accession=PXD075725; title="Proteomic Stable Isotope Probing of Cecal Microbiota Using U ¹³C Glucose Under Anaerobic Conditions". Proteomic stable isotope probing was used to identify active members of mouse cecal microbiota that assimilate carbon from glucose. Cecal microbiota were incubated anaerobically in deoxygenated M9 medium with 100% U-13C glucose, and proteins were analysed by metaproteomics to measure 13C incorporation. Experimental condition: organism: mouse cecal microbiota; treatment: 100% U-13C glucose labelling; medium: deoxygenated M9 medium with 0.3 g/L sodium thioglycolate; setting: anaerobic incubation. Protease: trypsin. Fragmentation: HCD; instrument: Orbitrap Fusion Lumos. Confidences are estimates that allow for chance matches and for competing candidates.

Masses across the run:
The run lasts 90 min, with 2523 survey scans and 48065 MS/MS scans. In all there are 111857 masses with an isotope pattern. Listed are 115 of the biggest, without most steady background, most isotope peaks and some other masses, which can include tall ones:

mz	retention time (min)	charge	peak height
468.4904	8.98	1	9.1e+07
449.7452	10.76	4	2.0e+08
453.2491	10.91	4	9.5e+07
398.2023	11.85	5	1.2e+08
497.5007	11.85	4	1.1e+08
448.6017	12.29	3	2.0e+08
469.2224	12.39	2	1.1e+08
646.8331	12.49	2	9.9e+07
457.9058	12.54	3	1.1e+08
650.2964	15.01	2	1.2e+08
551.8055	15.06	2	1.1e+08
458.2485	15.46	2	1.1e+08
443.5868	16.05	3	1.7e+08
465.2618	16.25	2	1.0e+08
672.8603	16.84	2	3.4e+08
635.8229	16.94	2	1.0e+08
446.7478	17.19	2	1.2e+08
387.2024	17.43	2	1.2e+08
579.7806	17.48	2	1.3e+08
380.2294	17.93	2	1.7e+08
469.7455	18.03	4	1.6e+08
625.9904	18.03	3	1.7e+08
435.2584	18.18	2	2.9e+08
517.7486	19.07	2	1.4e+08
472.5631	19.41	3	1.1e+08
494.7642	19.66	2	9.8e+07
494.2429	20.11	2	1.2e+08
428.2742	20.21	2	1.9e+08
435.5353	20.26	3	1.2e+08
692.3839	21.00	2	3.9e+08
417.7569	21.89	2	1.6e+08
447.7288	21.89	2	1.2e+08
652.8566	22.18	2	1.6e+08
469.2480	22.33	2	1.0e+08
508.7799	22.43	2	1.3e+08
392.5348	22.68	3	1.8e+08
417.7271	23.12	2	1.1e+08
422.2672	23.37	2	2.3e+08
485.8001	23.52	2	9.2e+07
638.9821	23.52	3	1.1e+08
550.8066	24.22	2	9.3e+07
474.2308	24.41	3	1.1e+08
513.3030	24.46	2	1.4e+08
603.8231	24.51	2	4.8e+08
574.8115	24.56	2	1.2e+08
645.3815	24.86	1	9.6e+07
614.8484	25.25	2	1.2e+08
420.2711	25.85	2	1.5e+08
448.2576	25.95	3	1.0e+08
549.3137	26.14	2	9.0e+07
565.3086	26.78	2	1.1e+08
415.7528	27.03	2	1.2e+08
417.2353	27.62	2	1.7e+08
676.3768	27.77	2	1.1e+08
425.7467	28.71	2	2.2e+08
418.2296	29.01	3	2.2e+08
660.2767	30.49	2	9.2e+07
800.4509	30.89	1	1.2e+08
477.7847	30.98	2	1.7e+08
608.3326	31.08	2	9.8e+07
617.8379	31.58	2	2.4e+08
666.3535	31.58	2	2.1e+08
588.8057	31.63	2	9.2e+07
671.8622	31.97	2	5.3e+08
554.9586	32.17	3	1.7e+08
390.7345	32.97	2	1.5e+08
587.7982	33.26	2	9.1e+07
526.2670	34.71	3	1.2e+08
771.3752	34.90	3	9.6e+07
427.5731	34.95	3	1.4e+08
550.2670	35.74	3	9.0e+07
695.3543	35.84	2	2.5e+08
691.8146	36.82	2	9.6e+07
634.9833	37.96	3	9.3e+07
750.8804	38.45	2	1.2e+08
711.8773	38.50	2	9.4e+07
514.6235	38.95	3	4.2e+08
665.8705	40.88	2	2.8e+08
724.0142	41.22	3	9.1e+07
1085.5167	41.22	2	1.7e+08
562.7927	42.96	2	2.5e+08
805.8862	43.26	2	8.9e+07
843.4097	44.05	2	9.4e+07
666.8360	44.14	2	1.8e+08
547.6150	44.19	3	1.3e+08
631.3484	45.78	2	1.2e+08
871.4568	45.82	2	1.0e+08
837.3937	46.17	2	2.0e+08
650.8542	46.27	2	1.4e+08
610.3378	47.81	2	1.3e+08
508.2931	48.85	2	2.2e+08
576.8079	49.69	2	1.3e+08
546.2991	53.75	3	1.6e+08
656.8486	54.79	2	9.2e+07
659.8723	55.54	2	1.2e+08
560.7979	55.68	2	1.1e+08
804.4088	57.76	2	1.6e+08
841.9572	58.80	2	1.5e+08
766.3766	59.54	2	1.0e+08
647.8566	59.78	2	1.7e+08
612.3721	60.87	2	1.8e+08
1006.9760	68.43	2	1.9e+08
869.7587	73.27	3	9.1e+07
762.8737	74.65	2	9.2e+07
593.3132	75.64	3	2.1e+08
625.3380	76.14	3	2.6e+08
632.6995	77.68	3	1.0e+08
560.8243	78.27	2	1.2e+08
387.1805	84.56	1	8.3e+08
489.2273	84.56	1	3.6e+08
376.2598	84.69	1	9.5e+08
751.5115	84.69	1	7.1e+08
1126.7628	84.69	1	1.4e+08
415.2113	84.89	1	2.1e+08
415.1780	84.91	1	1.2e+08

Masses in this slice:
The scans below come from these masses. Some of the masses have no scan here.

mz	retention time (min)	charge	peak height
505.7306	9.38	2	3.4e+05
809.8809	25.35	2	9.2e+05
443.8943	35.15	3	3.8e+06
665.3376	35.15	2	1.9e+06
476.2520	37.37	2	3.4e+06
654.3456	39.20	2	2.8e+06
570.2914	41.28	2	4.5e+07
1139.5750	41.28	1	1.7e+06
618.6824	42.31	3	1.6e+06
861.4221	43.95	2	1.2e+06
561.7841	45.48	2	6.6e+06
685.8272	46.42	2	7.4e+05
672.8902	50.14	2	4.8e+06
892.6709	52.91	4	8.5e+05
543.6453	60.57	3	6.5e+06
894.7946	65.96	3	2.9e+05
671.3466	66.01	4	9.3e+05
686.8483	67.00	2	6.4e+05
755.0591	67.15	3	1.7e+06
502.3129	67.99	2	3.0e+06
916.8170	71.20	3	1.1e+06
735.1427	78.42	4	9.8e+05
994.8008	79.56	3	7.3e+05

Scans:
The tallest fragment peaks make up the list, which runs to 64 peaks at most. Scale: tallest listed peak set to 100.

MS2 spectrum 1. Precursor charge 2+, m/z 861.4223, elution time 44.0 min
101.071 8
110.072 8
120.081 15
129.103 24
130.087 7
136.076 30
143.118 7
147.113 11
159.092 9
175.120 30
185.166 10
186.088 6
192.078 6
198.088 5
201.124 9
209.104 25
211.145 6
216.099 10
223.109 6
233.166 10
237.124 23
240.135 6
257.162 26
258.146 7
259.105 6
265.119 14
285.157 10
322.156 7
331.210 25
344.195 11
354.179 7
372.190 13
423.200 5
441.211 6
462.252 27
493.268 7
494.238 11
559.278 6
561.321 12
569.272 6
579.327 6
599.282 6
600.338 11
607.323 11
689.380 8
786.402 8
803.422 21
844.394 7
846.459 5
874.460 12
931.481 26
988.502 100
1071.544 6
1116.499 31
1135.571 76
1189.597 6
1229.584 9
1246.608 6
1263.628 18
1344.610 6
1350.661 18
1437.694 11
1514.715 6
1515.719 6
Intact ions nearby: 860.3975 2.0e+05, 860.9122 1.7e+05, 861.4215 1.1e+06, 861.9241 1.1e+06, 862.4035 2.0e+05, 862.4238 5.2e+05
Possible sequences:
1. GGGLSSQFGGANQVMGVR, 99%
Matched peaks: 101.07: immonium Q; 120.08: immonium F; 175.12: y1; 186.09: int AN; 198.09: int SQ-18; 201.12: int LS; 216.10: int SQ; 240.14: int GLS-18; 257.16: y2-17; 258.15: int GLS; 285.16: b4; 331.21: y3; 344.20: a5; 354.18: b5-18; 372.19: b5; 441.21: b6-18; 462.25: y4; 561.32: y5; 569.27: b7-18; 689.38: y6; 786.40: y7-17; 803.42: y7; 874.46: y8; 931.48: y9; 988.50: y10; 1135.57: y11; 1246.61: y12-17; 1263.63: y12; 1350.66: y13; 1437.69: y14
Looks chimeric with: AHGIDLPFGTDSSYSR (2+), giving 209.10: b2; 494.24: b5; 599.28: y5; 607.32: b6; 1116.50: y10; 1229.58: y11; 1344.61: y12; 1514.72: y14

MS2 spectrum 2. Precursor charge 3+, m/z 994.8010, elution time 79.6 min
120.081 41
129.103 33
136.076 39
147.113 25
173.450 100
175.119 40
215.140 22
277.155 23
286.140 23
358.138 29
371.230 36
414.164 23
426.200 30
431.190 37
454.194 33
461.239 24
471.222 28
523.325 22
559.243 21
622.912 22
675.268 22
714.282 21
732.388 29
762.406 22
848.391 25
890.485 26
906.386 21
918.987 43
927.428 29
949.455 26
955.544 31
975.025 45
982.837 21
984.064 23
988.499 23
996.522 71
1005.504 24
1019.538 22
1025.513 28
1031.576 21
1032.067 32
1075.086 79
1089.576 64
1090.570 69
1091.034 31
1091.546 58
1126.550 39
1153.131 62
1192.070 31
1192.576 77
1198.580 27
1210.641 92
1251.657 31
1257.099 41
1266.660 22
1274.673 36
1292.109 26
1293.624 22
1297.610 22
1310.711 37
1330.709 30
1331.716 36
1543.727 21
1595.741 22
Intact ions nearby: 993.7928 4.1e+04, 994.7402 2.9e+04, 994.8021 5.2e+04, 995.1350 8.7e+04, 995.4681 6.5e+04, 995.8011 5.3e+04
Possible sequences:
1. LGDNAEMAMIELVDFNENMLEAAGEKK, 90%
Matched peaks: 120.08: immonium F; 129.10: y1-18; 147.11: y1; 286.14: b3; 358.14: int NEN; 454.19: b5-17; 471.22: b5; 714.28: b7-17; 732.39: y7; 1025.51: y18^2; 1091.03: y19^2; 1126.55: y20^2; 1192.07: y21^2; 1192.58: y21^2+i; 1292.11: y23^2; 1595.74: y14

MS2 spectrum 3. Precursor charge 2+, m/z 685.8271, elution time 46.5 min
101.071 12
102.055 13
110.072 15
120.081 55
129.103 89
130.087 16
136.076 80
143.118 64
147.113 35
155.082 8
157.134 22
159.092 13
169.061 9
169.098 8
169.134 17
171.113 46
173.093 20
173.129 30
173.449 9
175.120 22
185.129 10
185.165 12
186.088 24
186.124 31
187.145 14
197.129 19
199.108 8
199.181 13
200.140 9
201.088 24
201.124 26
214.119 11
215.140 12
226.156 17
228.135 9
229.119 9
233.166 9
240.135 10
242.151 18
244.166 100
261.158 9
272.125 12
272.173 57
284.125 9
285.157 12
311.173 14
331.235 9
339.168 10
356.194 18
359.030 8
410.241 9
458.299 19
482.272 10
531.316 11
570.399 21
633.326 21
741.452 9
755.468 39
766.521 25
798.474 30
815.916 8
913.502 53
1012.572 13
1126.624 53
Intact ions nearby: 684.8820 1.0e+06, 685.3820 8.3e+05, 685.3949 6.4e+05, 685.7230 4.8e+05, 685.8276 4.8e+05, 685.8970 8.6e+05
Possible sequences:
1. LGAEFEYDELGK, 90%
Matched peaks: 102.06: immonium E; 120.08: immonium F; 129.10: y1-18; 130.09: y1-17; 136.08: immonium Y; 143.12: a2; 147.11: y1; 171.11: b2; 186.12: y2-18; 242.15: b3

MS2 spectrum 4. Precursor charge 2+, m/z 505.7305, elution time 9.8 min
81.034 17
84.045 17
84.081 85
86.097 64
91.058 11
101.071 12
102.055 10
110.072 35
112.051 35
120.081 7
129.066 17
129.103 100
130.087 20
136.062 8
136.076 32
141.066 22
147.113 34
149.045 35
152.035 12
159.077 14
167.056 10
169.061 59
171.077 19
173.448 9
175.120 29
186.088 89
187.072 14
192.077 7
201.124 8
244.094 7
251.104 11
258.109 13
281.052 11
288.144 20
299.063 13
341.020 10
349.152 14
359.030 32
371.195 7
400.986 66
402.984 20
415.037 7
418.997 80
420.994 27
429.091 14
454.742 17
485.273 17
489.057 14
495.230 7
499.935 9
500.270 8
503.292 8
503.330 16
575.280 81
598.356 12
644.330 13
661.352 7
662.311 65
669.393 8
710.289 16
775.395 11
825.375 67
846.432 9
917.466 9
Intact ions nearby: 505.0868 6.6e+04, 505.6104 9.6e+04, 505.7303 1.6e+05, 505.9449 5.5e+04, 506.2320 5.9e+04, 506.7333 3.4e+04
Possible sequences:
1. GQYSPTSDR, 98%
Matched peaks: 84.05: immonium Q-17; 101.07: immonium Q; 136.08: immonium Y; 169.06: b2-17; 175.12: y1; 186.09: b2; 288.14: y5^2; 349.15: b3; 575.28: y5; 662.31: y6; 825.38: y7

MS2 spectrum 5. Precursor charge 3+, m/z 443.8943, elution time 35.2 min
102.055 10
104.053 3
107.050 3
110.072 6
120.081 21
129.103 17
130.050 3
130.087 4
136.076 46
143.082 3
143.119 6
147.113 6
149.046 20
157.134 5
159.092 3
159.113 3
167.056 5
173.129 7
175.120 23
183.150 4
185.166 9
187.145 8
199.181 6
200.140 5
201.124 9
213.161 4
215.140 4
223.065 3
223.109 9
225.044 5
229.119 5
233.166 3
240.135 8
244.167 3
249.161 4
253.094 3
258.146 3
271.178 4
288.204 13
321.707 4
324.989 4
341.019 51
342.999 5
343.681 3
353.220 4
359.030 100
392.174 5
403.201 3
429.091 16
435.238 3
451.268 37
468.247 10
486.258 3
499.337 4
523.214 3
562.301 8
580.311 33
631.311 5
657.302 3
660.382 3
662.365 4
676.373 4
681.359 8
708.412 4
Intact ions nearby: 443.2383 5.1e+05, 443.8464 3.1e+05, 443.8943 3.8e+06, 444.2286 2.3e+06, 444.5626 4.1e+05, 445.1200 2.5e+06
Possible sequences:
1. EKIDYTEYIR, 99%
Matched peaks: 102.06: a1; 136.08: immonium Y; 175.12: y1; 240.14: b2-18; 258.15: b2; 271.18: y2-17; 288.20: y2; 353.22: b3-18; 451.27: y3; 468.25: b4-18; 486.26: b4; 562.30: y4-18; 580.31: y4; 631.31: b5-18; 681.36: y5

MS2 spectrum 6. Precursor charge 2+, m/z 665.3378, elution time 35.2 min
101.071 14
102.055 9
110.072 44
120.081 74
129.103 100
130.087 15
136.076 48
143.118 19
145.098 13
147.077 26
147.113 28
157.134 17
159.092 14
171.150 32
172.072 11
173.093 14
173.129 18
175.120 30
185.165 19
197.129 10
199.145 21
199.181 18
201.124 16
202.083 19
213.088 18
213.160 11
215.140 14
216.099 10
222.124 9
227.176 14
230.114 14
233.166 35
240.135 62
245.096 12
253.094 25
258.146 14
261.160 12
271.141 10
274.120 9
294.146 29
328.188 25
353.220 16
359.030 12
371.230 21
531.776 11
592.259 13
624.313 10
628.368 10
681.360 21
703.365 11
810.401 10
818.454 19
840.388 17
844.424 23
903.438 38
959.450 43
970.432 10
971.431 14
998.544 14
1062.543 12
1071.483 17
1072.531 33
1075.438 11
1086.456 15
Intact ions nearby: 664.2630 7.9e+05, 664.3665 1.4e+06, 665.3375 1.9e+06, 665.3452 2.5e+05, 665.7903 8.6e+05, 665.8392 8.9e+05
The same neutral mass as scan 5, at another charge and at about the same time. Shared peaks include that scan's b2, y1 and y5.
Possible sequences:
1. EKIDYTEYIR, 99%
Matched peaks: 102.06: a1; 136.08: immonium Y; 175.12: y1; 240.14: b2-18; 258.15: b2; 353.22: b3-18; 371.23: b3; 681.36: y5; 844.42: y6; 959.45: y7; 1072.53: y8

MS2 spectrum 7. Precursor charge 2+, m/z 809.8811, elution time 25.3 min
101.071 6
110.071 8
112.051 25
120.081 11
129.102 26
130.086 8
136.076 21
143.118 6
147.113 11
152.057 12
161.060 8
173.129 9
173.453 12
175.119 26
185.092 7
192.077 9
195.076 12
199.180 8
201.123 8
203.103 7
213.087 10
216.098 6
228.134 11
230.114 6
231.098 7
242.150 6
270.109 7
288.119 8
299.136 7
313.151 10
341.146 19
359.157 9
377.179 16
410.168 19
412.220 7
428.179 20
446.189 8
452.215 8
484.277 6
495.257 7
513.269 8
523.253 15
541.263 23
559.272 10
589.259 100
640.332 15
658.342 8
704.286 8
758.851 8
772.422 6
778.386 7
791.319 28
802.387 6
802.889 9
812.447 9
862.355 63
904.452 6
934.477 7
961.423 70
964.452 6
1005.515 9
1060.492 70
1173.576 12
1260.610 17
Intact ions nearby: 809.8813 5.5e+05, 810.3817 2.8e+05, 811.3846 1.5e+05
Possible sequences:
1. ETGASIVVASDPDSDR, 99%
Matched peaks: 173.13: int SI-28; 175.12: y1; 201.12: int SI; 203.10: a2; 213.09: b2-18; 216.10: int GAS; 230.11: int TGA; 231.10: b2; 270.11: b3-18; 288.12: b3; 341.15: b4-18; 359.16: b4; 377.18: y3; 428.18: b5-18; 446.19: b5; 541.26: b6-18; 559.27: b6; 589.26: y5; 640.33: b7-18; 658.34: b7; 704.29: y6; 791.32: y7; 862.36: y8; 961.42: y9; 1060.49: y10; 1173.58: y11; 1260.61: y12

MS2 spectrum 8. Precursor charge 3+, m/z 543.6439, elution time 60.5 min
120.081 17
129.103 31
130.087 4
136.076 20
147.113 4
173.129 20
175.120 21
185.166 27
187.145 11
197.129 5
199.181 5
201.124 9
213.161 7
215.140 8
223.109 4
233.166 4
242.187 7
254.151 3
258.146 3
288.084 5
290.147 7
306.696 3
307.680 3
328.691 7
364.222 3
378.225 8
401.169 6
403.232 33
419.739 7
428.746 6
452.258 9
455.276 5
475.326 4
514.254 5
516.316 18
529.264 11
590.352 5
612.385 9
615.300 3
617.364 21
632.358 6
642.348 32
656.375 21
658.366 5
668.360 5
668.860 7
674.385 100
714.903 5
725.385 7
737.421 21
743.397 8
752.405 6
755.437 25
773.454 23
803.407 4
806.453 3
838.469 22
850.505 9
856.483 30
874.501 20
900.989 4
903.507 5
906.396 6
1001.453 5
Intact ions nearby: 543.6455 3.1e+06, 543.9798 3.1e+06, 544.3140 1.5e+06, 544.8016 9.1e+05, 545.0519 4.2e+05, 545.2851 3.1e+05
Possible sequences:
1. LKDGDILTVGTILDR, 99%
Matched peaks: 173.13: int TV-28; 175.12: y1; 187.15: int LT-28; 197.13: int LT-18; 201.12: int TV; 215.14: int LT; 242.19: b2; 258.15: int TVG; 288.08: int DGD; 290.15: y2; 328.69: y6-18^2; 401.17: int DGDI; 403.23: y3; 419.74: b8-18^2; 428.75: b8^2; 516.32: y4; 529.26: b5; 617.36: y5; 642.35: b6; 656.38: y6-18; 674.39: y6; 737.42: b7-18; 755.44: b7; 773.45: y7; 838.47: b8-18; 856.48: b8; 874.50: y8

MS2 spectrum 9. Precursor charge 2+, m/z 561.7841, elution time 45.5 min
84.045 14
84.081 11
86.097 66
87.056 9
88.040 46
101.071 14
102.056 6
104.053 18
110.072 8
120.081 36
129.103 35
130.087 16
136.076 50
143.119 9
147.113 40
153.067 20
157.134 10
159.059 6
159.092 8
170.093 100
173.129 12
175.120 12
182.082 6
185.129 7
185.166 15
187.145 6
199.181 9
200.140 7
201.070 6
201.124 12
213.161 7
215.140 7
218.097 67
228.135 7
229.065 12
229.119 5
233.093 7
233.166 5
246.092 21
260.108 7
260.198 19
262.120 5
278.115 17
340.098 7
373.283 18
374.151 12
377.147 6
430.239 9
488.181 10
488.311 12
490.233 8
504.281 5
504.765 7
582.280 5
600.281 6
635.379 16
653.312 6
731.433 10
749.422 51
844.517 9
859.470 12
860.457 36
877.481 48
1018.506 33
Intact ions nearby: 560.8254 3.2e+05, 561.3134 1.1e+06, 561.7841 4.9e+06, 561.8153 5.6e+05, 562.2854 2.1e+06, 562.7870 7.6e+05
Possible sequences:
1. NMQNFDLLK, 99%
Matched peaks: 84.05: immonium Q-17; 84.08: immonium K-17; 86.10: immonium L/I; 87.06: a1; 88.04: immonium D; 101.07: immonium Q; 104.05: immonium M; 120.08: immonium F; 129.10: y1-18; 130.09: y1-17; 147.11: y1; 201.12: int DL-28; 218.10: a2; 229.07: b2-17; 229.12: int DL; 246.09: b2; 260.11: int MQ; 260.20: y2; 262.12: int NF; 373.28: y3; 374.15: b3; 377.15: int NFD; 430.24: y7-18^2; 488.31: y4; 490.23: int NFDL; 504.77: y8^2; 635.38: y5; 749.42: y6; 859.47: y7-18; 860.46: y7-17; 877.48: y7

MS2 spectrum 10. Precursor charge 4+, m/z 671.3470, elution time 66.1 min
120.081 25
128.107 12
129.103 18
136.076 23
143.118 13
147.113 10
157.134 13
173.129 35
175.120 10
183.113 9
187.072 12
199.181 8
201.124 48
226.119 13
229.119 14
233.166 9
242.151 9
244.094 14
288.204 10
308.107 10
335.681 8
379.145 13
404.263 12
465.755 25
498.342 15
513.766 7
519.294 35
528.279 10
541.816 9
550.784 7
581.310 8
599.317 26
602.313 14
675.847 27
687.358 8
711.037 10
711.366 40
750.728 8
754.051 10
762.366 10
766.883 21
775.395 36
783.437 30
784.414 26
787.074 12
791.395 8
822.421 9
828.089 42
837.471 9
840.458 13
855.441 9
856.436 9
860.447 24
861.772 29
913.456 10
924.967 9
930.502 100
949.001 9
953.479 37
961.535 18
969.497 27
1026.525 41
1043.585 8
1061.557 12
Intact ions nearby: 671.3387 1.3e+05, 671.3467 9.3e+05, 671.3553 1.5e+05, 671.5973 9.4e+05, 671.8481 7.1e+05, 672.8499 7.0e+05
Possible sequences:
1. VTMTQAILDKTGFDITGKSEEELR, 99%
Matched peaks: 120.08: immonium F; 173.13: a2; 175.12: y1; 183.11: b2-18; 201.12: b2; 288.20: y2; 528.28: y4-18; 581.31: y10^2; 750.73: y20^3; 762.37: y6; 784.41: y21^3; 791.40: y14^2; 828.09: y22^3; 855.44: y15^2; 861.77: y23^3; 969.50: y17^2; 1061.56: y19^2

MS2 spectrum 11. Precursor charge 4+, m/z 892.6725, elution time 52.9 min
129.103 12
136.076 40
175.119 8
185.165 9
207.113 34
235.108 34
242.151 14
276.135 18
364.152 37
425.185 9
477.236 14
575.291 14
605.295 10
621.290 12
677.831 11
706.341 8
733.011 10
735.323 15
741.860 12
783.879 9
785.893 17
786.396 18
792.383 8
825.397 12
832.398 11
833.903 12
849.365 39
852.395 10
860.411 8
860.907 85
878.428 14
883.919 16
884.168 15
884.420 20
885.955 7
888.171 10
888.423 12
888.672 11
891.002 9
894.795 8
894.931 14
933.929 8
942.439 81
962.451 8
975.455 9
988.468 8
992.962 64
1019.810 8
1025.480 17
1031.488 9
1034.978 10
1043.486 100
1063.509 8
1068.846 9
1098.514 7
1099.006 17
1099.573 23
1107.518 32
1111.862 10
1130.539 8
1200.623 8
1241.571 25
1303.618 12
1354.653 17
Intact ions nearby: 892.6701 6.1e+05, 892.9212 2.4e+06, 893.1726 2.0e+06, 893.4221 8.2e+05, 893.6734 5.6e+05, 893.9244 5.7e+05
Possible sequences:
1. YAELQTKYDELQTTYGSTREDLINC(cam)NANTR, 99%
Matched peaks: 136.08: immonium Y; 175.12: y1; 207.11: a2; 235.11: b2; 242.15: int LQ; 364.15: b3; 425.19: y7^2; 477.24: b4; 575.29: y5; 605.30: b5; 621.29: b10^2; 677.83: b11^2; 706.34: b6; 735.32: y6; 741.86: b12^2; 792.38: b13^2; 832.40: y14^2; 833.90: b14-18^2; 849.37: y7; 852.40: y15-17^2; 860.91: y15^2; 888.17: p-18^4; 888.42: p-17^4; 888.67: p-17^4+i; 933.93: y16-17^2; 942.44: y16^2; 962.45: y8; 988.47: y25^3; 992.96: y17^2; 1034.98: y18-17^2; 1043.49: y18^2; 1068.85: y27^3; 1098.51: y19-18^2; 1099.01: y19-17^2; 1107.52: y19^2; 1111.86: y28^3; 1241.57: b10; 1303.62: b22^2; 1354.65: b11

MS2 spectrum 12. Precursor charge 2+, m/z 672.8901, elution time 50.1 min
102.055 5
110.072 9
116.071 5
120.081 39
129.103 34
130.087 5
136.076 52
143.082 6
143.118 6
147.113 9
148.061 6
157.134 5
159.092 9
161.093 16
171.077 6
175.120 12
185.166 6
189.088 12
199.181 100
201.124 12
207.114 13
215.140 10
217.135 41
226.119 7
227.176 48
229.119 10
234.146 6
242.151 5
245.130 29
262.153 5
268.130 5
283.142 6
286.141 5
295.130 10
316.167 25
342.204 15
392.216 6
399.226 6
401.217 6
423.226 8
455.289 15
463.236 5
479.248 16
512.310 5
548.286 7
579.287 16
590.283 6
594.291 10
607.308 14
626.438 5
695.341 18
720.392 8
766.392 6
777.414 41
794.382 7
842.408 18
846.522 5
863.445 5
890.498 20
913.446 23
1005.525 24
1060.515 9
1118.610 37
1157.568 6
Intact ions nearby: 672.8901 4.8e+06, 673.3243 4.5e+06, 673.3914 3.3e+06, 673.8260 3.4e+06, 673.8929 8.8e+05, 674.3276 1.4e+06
Possible sequences:
1. IILDLGIQSGTSK, 99%
Matched peaks: 129.10: y1-18; 130.09: y1-17; 147.11: y1; 199.18: a2; 227.18: b2; 234.15: y2; 286.14: int DLG; 342.20: int ILD; 392.22: y4; 399.23: int LDLG; 455.29: b4; 479.25: y5; 590.28: y6-17; 607.31: y6; 720.39: y7; 777.41: y8; 890.50: y9; 1005.53: y10; 1118.61: y11

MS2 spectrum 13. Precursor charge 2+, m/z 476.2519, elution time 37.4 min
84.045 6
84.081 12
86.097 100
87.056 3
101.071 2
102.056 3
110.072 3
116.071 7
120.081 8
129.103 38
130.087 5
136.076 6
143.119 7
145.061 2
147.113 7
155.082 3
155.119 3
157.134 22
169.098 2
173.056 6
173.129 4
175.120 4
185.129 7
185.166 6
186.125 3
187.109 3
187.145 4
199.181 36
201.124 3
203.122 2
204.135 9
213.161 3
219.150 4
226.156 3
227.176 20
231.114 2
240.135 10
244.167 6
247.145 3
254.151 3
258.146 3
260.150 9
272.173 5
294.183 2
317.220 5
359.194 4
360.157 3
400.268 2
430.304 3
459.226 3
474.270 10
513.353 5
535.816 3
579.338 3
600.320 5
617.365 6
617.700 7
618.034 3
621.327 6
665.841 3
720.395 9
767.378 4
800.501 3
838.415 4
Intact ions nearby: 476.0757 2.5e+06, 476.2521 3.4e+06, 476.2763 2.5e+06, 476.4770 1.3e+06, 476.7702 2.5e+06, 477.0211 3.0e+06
Possible sequences:
1. LADNMLFK, 35%
2. LVFDC(cam)IGK, 10%
3. none of these, 55%
Matched peaks for the first candidate: 84.08: immonium K-17; 86.10: immonium L/I; 87.06: immonium N; 120.08: immonium F; 129.10: y1-18; 130.09: y1-17; 147.11: y1; 157.13: a2; 185.13: b2; 294.18: y2; 767.38: y6; 838.42: y7

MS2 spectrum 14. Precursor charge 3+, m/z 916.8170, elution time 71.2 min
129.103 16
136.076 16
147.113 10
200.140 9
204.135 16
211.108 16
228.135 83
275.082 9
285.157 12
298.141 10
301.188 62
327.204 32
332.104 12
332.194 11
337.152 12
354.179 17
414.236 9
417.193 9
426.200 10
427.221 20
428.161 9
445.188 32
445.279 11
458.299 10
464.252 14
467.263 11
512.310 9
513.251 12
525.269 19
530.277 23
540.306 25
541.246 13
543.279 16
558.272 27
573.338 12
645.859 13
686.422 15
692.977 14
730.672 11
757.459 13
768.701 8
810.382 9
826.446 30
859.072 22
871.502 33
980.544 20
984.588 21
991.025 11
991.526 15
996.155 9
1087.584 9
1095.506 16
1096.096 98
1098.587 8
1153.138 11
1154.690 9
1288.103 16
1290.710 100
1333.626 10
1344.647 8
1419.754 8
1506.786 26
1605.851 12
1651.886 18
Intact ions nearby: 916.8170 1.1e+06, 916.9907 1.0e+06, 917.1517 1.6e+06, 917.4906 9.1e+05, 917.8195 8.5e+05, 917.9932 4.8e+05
Possible sequences:
1. IGNC(cam)LPLESIPVGTQVHNIELYPGK, 85%
2. none of these, 15%
Matched peaks: 129.10: y1-18; 136.08: immonium Y; 147.11: y1; 204.14: y2; 285.16: b3; 301.19: y3; 332.10: int GNC(cam); 417.19: a4; 427.22: int PLES; 428.16: b4-17; 445.19: b4; 464.25: y4; 530.28: a5; 540.31: int PLESI; 541.25: b5-17; 558.27: b5; 826.45: y15^2; 991.03: y18^2; 991.53: y18^2+i; 1087.58: y20-17^2; 1096.10: y20^2; 1651.89: y15

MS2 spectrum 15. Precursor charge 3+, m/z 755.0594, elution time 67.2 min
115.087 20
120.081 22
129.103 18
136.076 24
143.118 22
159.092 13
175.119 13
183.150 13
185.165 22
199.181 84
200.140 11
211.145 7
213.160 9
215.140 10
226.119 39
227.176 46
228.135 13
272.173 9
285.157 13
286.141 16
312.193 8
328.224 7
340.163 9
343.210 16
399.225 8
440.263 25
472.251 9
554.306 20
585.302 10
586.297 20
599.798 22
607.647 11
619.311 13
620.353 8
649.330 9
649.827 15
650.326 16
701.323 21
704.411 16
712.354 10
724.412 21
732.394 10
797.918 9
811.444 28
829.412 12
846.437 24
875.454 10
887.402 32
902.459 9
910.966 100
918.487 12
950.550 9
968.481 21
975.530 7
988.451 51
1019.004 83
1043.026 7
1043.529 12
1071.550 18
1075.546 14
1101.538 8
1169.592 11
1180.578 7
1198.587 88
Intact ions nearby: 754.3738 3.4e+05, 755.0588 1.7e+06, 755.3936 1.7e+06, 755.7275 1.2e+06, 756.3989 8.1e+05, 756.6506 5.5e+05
Possible sequences:
1. ILTDPEASENDKFVALTMLR, 40%
2. none of these, 60%
Matched peaks: 120.08: immonium F; 175.12: y1; 199.18: a2; 227.18: b2; 328.22: b3; 704.41: y6; 797.92: y14^2; 902.46: y16-17^2; 910.97: y16^2; 950.55: y8; 968.48: y17^2; 1019.00: y18^2; 1075.55: y19^2

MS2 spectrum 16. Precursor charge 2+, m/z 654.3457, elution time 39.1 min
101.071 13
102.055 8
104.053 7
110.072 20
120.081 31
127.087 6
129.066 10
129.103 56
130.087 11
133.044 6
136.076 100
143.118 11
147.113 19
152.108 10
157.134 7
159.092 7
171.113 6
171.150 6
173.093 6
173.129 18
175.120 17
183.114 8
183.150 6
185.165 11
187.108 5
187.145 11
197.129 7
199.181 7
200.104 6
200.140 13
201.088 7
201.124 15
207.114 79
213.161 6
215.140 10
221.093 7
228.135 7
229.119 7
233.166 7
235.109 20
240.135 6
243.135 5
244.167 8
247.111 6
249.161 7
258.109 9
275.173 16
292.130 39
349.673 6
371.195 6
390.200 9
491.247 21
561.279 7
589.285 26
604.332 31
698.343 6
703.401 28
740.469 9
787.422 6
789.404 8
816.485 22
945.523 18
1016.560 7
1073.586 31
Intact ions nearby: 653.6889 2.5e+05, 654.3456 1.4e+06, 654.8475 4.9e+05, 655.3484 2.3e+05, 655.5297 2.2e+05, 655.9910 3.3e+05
Possible sequences:
1. AYGAELVLTDGAK, 99%
Matched peaks: 101.07: int GA-28; 102.06: immonium E; 129.07: int GA; 129.10: y1-18; 130.09: y1-17; 136.08: immonium Y; 147.11: y1; 173.09: int AE-28; 185.17: int LV-28; 187.15: int LT-28; 197.13: int LT-18; 200.14: y2-18; 201.09: int AE; 201.12: y2-17; 207.11: a2; 213.16: int LV; 215.14: int LT; 221.09: int YG; 235.11: b2; 243.14: int EL; 258.11: int GAE; 275.17: y3; 292.13: b3; 371.20: int GAEL; 390.20: y4; 491.25: y5; 604.33: y6; 703.40: y7; 816.49: y8; 945.52: y9; 1016.56: y10; 1073.59: y11

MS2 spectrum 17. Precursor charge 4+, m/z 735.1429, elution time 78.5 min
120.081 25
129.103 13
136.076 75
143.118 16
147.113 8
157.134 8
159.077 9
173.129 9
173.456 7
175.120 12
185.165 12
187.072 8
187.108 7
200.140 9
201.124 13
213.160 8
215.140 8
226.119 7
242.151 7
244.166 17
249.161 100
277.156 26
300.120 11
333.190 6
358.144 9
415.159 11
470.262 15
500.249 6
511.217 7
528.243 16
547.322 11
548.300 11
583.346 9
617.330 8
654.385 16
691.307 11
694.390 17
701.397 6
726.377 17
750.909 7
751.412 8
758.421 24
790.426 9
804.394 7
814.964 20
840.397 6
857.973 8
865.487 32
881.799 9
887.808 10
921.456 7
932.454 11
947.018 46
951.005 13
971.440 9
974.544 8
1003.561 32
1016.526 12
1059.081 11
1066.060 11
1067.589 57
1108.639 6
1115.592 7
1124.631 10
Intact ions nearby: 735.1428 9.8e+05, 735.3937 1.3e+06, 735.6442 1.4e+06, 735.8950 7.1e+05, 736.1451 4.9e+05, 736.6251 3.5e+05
Possible sequences:
1. YIADNNIQLYTINAIDKAIEIGMGKR, 99%
Matched peaks: 136.08: immonium Y; 159.08: int AD-28; 175.12: y1; 187.07: int AD; 200.14: int KA; 215.14: int TI; 242.15: int IQ; 249.16: a2; 277.16: b2; 415.16: int ADNN; 548.30: y5; 691.31: b6; 701.40: y13^2; 758.42: y14^2; 790.43: y7; 804.39: b7; 814.96: y15^2; 865.49: y16^2; 887.81: y24^3; 932.45: b8; 947.02: y17^2; 974.54: y9; 1003.56: y18^2; 1059.08: y19-17^2; 1066.06: b19-17^2; 1067.59: y19^2

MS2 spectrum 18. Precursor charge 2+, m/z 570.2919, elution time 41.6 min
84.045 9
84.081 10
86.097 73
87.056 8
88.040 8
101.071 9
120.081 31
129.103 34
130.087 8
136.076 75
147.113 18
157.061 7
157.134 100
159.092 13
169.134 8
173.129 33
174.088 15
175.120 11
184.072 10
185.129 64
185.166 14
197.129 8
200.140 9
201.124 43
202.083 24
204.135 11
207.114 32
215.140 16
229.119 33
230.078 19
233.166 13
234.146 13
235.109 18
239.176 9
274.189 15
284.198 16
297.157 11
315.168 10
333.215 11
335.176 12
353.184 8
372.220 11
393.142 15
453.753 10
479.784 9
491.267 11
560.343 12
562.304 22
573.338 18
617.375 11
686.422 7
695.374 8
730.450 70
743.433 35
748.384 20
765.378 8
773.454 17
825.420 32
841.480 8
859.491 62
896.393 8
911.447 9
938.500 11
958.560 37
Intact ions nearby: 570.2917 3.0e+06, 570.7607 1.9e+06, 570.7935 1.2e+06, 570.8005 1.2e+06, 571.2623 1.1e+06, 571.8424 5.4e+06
Possible sequences:
1. NSIGYDLVMK, 90%
Matched peaks: 84.08: immonium K-17; 86.10: immonium L/I; 87.06: a1; 88.04: immonium D; 129.10: y1-18; 130.09: y1-17; 136.08: immonium Y; 147.11: y1; 174.09: a2; 184.07: b2-18; 202.08: b2; 297.16: b3-18; 315.17: b3; 825.42: y7; 938.50: y8

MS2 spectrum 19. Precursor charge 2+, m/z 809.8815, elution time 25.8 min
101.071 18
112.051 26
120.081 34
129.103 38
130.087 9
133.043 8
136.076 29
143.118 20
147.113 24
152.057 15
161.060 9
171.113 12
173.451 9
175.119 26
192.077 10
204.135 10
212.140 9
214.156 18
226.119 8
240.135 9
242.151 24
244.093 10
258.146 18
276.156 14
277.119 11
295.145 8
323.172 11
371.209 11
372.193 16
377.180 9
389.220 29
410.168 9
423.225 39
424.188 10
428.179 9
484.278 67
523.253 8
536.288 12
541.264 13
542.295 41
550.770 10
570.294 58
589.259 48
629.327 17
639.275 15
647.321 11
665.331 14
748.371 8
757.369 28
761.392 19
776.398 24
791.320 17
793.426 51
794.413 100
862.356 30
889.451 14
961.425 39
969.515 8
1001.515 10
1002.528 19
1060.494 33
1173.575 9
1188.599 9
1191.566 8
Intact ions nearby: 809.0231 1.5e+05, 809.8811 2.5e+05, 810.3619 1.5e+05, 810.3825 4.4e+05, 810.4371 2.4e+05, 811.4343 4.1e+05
The same precursor as scan 7 and at about the same time. Recurring here: scan 7's y1, y3, y5, y7, y8, y9, y10 and y11.
Possible sequences:
1. ETGASIVVASDPDSDR, 99%
Matched peaks: 175.12: y1; 377.18: y3; 428.18: b5-18; 541.26: b6-18; 589.26: y5; 791.32: y7; 862.36: y8; 961.43: y9; 1060.49: y10; 1173.58: y11

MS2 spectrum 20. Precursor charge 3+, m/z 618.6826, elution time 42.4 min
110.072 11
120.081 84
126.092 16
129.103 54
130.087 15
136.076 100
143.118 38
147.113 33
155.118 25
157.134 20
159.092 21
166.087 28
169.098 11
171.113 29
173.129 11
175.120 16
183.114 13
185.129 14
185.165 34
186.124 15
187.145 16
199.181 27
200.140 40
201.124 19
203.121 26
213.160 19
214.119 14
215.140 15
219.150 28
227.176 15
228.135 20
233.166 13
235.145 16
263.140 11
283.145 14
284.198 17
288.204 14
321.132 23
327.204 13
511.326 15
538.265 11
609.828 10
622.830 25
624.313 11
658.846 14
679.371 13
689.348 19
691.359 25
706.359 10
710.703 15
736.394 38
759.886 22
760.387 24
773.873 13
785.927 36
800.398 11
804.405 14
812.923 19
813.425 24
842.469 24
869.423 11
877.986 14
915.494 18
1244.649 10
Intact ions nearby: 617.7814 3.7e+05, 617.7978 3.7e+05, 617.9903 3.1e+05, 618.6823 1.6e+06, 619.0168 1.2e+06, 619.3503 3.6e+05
Possible sequences:
1. VAIVNIGAEEEKGNALVK, 45%
2. VALVNIGAEEEKGNALVK, 45%
Matched peaks for the first candidate: 129.10: y1-18; 130.09: y1-17; 143.12: a2; 147.11: y1; 171.11: b2; 284.20: b3; 327.20: int IVN; 622.83: y12^2; 679.37: y13^2; 736.39: y14^2; 785.93: y15^2; 842.47: y16^2; 877.99: y17^2; 1244.65: y12

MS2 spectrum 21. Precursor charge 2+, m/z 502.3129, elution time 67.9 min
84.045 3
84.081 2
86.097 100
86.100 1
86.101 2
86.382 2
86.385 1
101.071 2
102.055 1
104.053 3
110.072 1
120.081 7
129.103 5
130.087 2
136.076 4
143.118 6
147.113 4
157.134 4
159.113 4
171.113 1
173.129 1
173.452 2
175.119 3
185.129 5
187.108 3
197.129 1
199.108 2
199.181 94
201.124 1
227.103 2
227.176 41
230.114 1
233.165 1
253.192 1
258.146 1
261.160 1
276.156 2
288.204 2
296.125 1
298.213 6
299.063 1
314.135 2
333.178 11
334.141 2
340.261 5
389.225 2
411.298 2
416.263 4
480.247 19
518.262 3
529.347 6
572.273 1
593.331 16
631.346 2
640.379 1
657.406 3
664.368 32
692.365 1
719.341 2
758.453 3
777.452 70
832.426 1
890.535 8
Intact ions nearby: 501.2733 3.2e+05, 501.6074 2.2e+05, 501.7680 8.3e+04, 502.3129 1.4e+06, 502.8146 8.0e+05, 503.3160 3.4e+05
Possible sequences:
1. LLLAIFGEK, 99%
Matched peaks: 84.05: immonium E-18; 84.08: immonium K-17; 86.10: immonium L/I; 102.06: immonium E; 120.08: immonium F; 129.10: y1-18; 130.09: y1-17; 147.11: y1; 157.13: int LA-28; 185.13: int LA; 199.18: a2; 227.18: b2; 233.17: int IF-28; 258.15: y2-18; 261.16: int IF; 276.16: y2; 298.21: int LLA; 333.18: y3; 334.14: int FGE; 340.26: b3; 411.30: b4; 480.25: y4; 593.33: y5; 664.37: y6; 777.45: y7; 890.54: y8

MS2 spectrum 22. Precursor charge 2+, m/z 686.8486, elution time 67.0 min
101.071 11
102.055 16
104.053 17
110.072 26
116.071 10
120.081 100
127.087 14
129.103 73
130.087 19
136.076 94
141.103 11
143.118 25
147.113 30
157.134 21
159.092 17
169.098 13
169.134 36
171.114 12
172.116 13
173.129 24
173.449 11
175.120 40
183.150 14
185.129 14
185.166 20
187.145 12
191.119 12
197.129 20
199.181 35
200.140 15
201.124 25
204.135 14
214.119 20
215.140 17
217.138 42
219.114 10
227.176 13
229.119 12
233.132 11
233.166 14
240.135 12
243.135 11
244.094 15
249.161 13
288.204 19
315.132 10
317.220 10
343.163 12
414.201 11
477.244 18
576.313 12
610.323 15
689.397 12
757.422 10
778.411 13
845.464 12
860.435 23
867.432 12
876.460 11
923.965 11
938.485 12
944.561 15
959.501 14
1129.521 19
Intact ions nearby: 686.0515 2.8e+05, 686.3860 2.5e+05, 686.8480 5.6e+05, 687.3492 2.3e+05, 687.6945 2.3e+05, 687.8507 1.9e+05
Possible sequences:
1. VNEAVSAFNFFK, 90%
Matched peaks: 102.06: immonium E; 120.08: immonium F; 129.10: y1-18; 130.09: y1-17; 147.11: y1; 214.12: b2; 343.16: b3; 414.20: b4; 860.44: y7; 959.50: y8

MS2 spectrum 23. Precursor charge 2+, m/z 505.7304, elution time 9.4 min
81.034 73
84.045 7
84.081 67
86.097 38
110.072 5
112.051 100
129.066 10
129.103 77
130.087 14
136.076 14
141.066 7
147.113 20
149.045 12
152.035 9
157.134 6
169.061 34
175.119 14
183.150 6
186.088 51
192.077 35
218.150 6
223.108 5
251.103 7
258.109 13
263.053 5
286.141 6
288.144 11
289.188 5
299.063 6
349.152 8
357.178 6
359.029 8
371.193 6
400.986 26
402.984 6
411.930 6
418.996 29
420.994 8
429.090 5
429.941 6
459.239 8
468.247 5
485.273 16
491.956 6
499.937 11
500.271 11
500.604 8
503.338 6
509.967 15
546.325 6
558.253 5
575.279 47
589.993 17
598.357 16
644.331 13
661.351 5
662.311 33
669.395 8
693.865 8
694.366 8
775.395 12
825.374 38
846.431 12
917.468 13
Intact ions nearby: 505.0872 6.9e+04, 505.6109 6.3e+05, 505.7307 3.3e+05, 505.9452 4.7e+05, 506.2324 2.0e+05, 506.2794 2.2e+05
Same precursor as scan 4 and at about the same time. The peaks in common include scan 4's b2, b3, y1, y5, y5^2, y6 and y7.
Possible sequences:
1. GQYSPTSDR, 99%
Matched peaks: 84.05: immonium Q-17; 136.08: immonium Y; 169.06: b2-17; 175.12: y1; 186.09: b2; 286.14: int SPT; 288.14: y5^2; 349.15: b3; 558.25: y5-17; 575.28: y5; 662.31: y6; 825.37: y7

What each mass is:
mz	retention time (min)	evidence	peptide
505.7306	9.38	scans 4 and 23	GQYSPTSDR
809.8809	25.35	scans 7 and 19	ETGASIVVASDPDSDR
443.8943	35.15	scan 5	EKIDYTEYIR
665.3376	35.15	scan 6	EKIDYTEYIR
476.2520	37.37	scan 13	LADNMLFK (only a guess)
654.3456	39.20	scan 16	AYGAELVLTDGAK
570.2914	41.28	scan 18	NSIGYDLVMK
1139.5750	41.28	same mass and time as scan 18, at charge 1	NSIGYDLVMK
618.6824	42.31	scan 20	VAIVNIGAEEEKGNALVK (I or L uncertain)
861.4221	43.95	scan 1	GGGLSSQFGGANQVMGVR
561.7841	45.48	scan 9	NMQNFDLLK
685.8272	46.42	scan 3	LGAEFEYDELGK
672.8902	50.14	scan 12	IILDLGIQSGTSK
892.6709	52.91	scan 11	YAELQTKYDELQTTYGSTREDLINC(cam)NANTR
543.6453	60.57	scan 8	LKDGDILTVGTILDR
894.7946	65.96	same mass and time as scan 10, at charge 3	VTMTQAILDKTGFDITGKSEEELR
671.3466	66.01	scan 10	VTMTQAILDKTGFDITGKSEEELR
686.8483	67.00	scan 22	VNEAVSAFNFFK
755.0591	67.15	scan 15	ILTDPEASENDKFVALTMLR (only a guess)
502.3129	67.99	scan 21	LLLAIFGEK
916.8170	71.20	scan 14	IGNC(cam)LPLESIPVGTQVHNIELYPGK
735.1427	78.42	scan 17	YIADNNIQLYTINAIDKAIEIGMGKR
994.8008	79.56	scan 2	LGDNAEMAMIELVDFNENMLEAAGEKK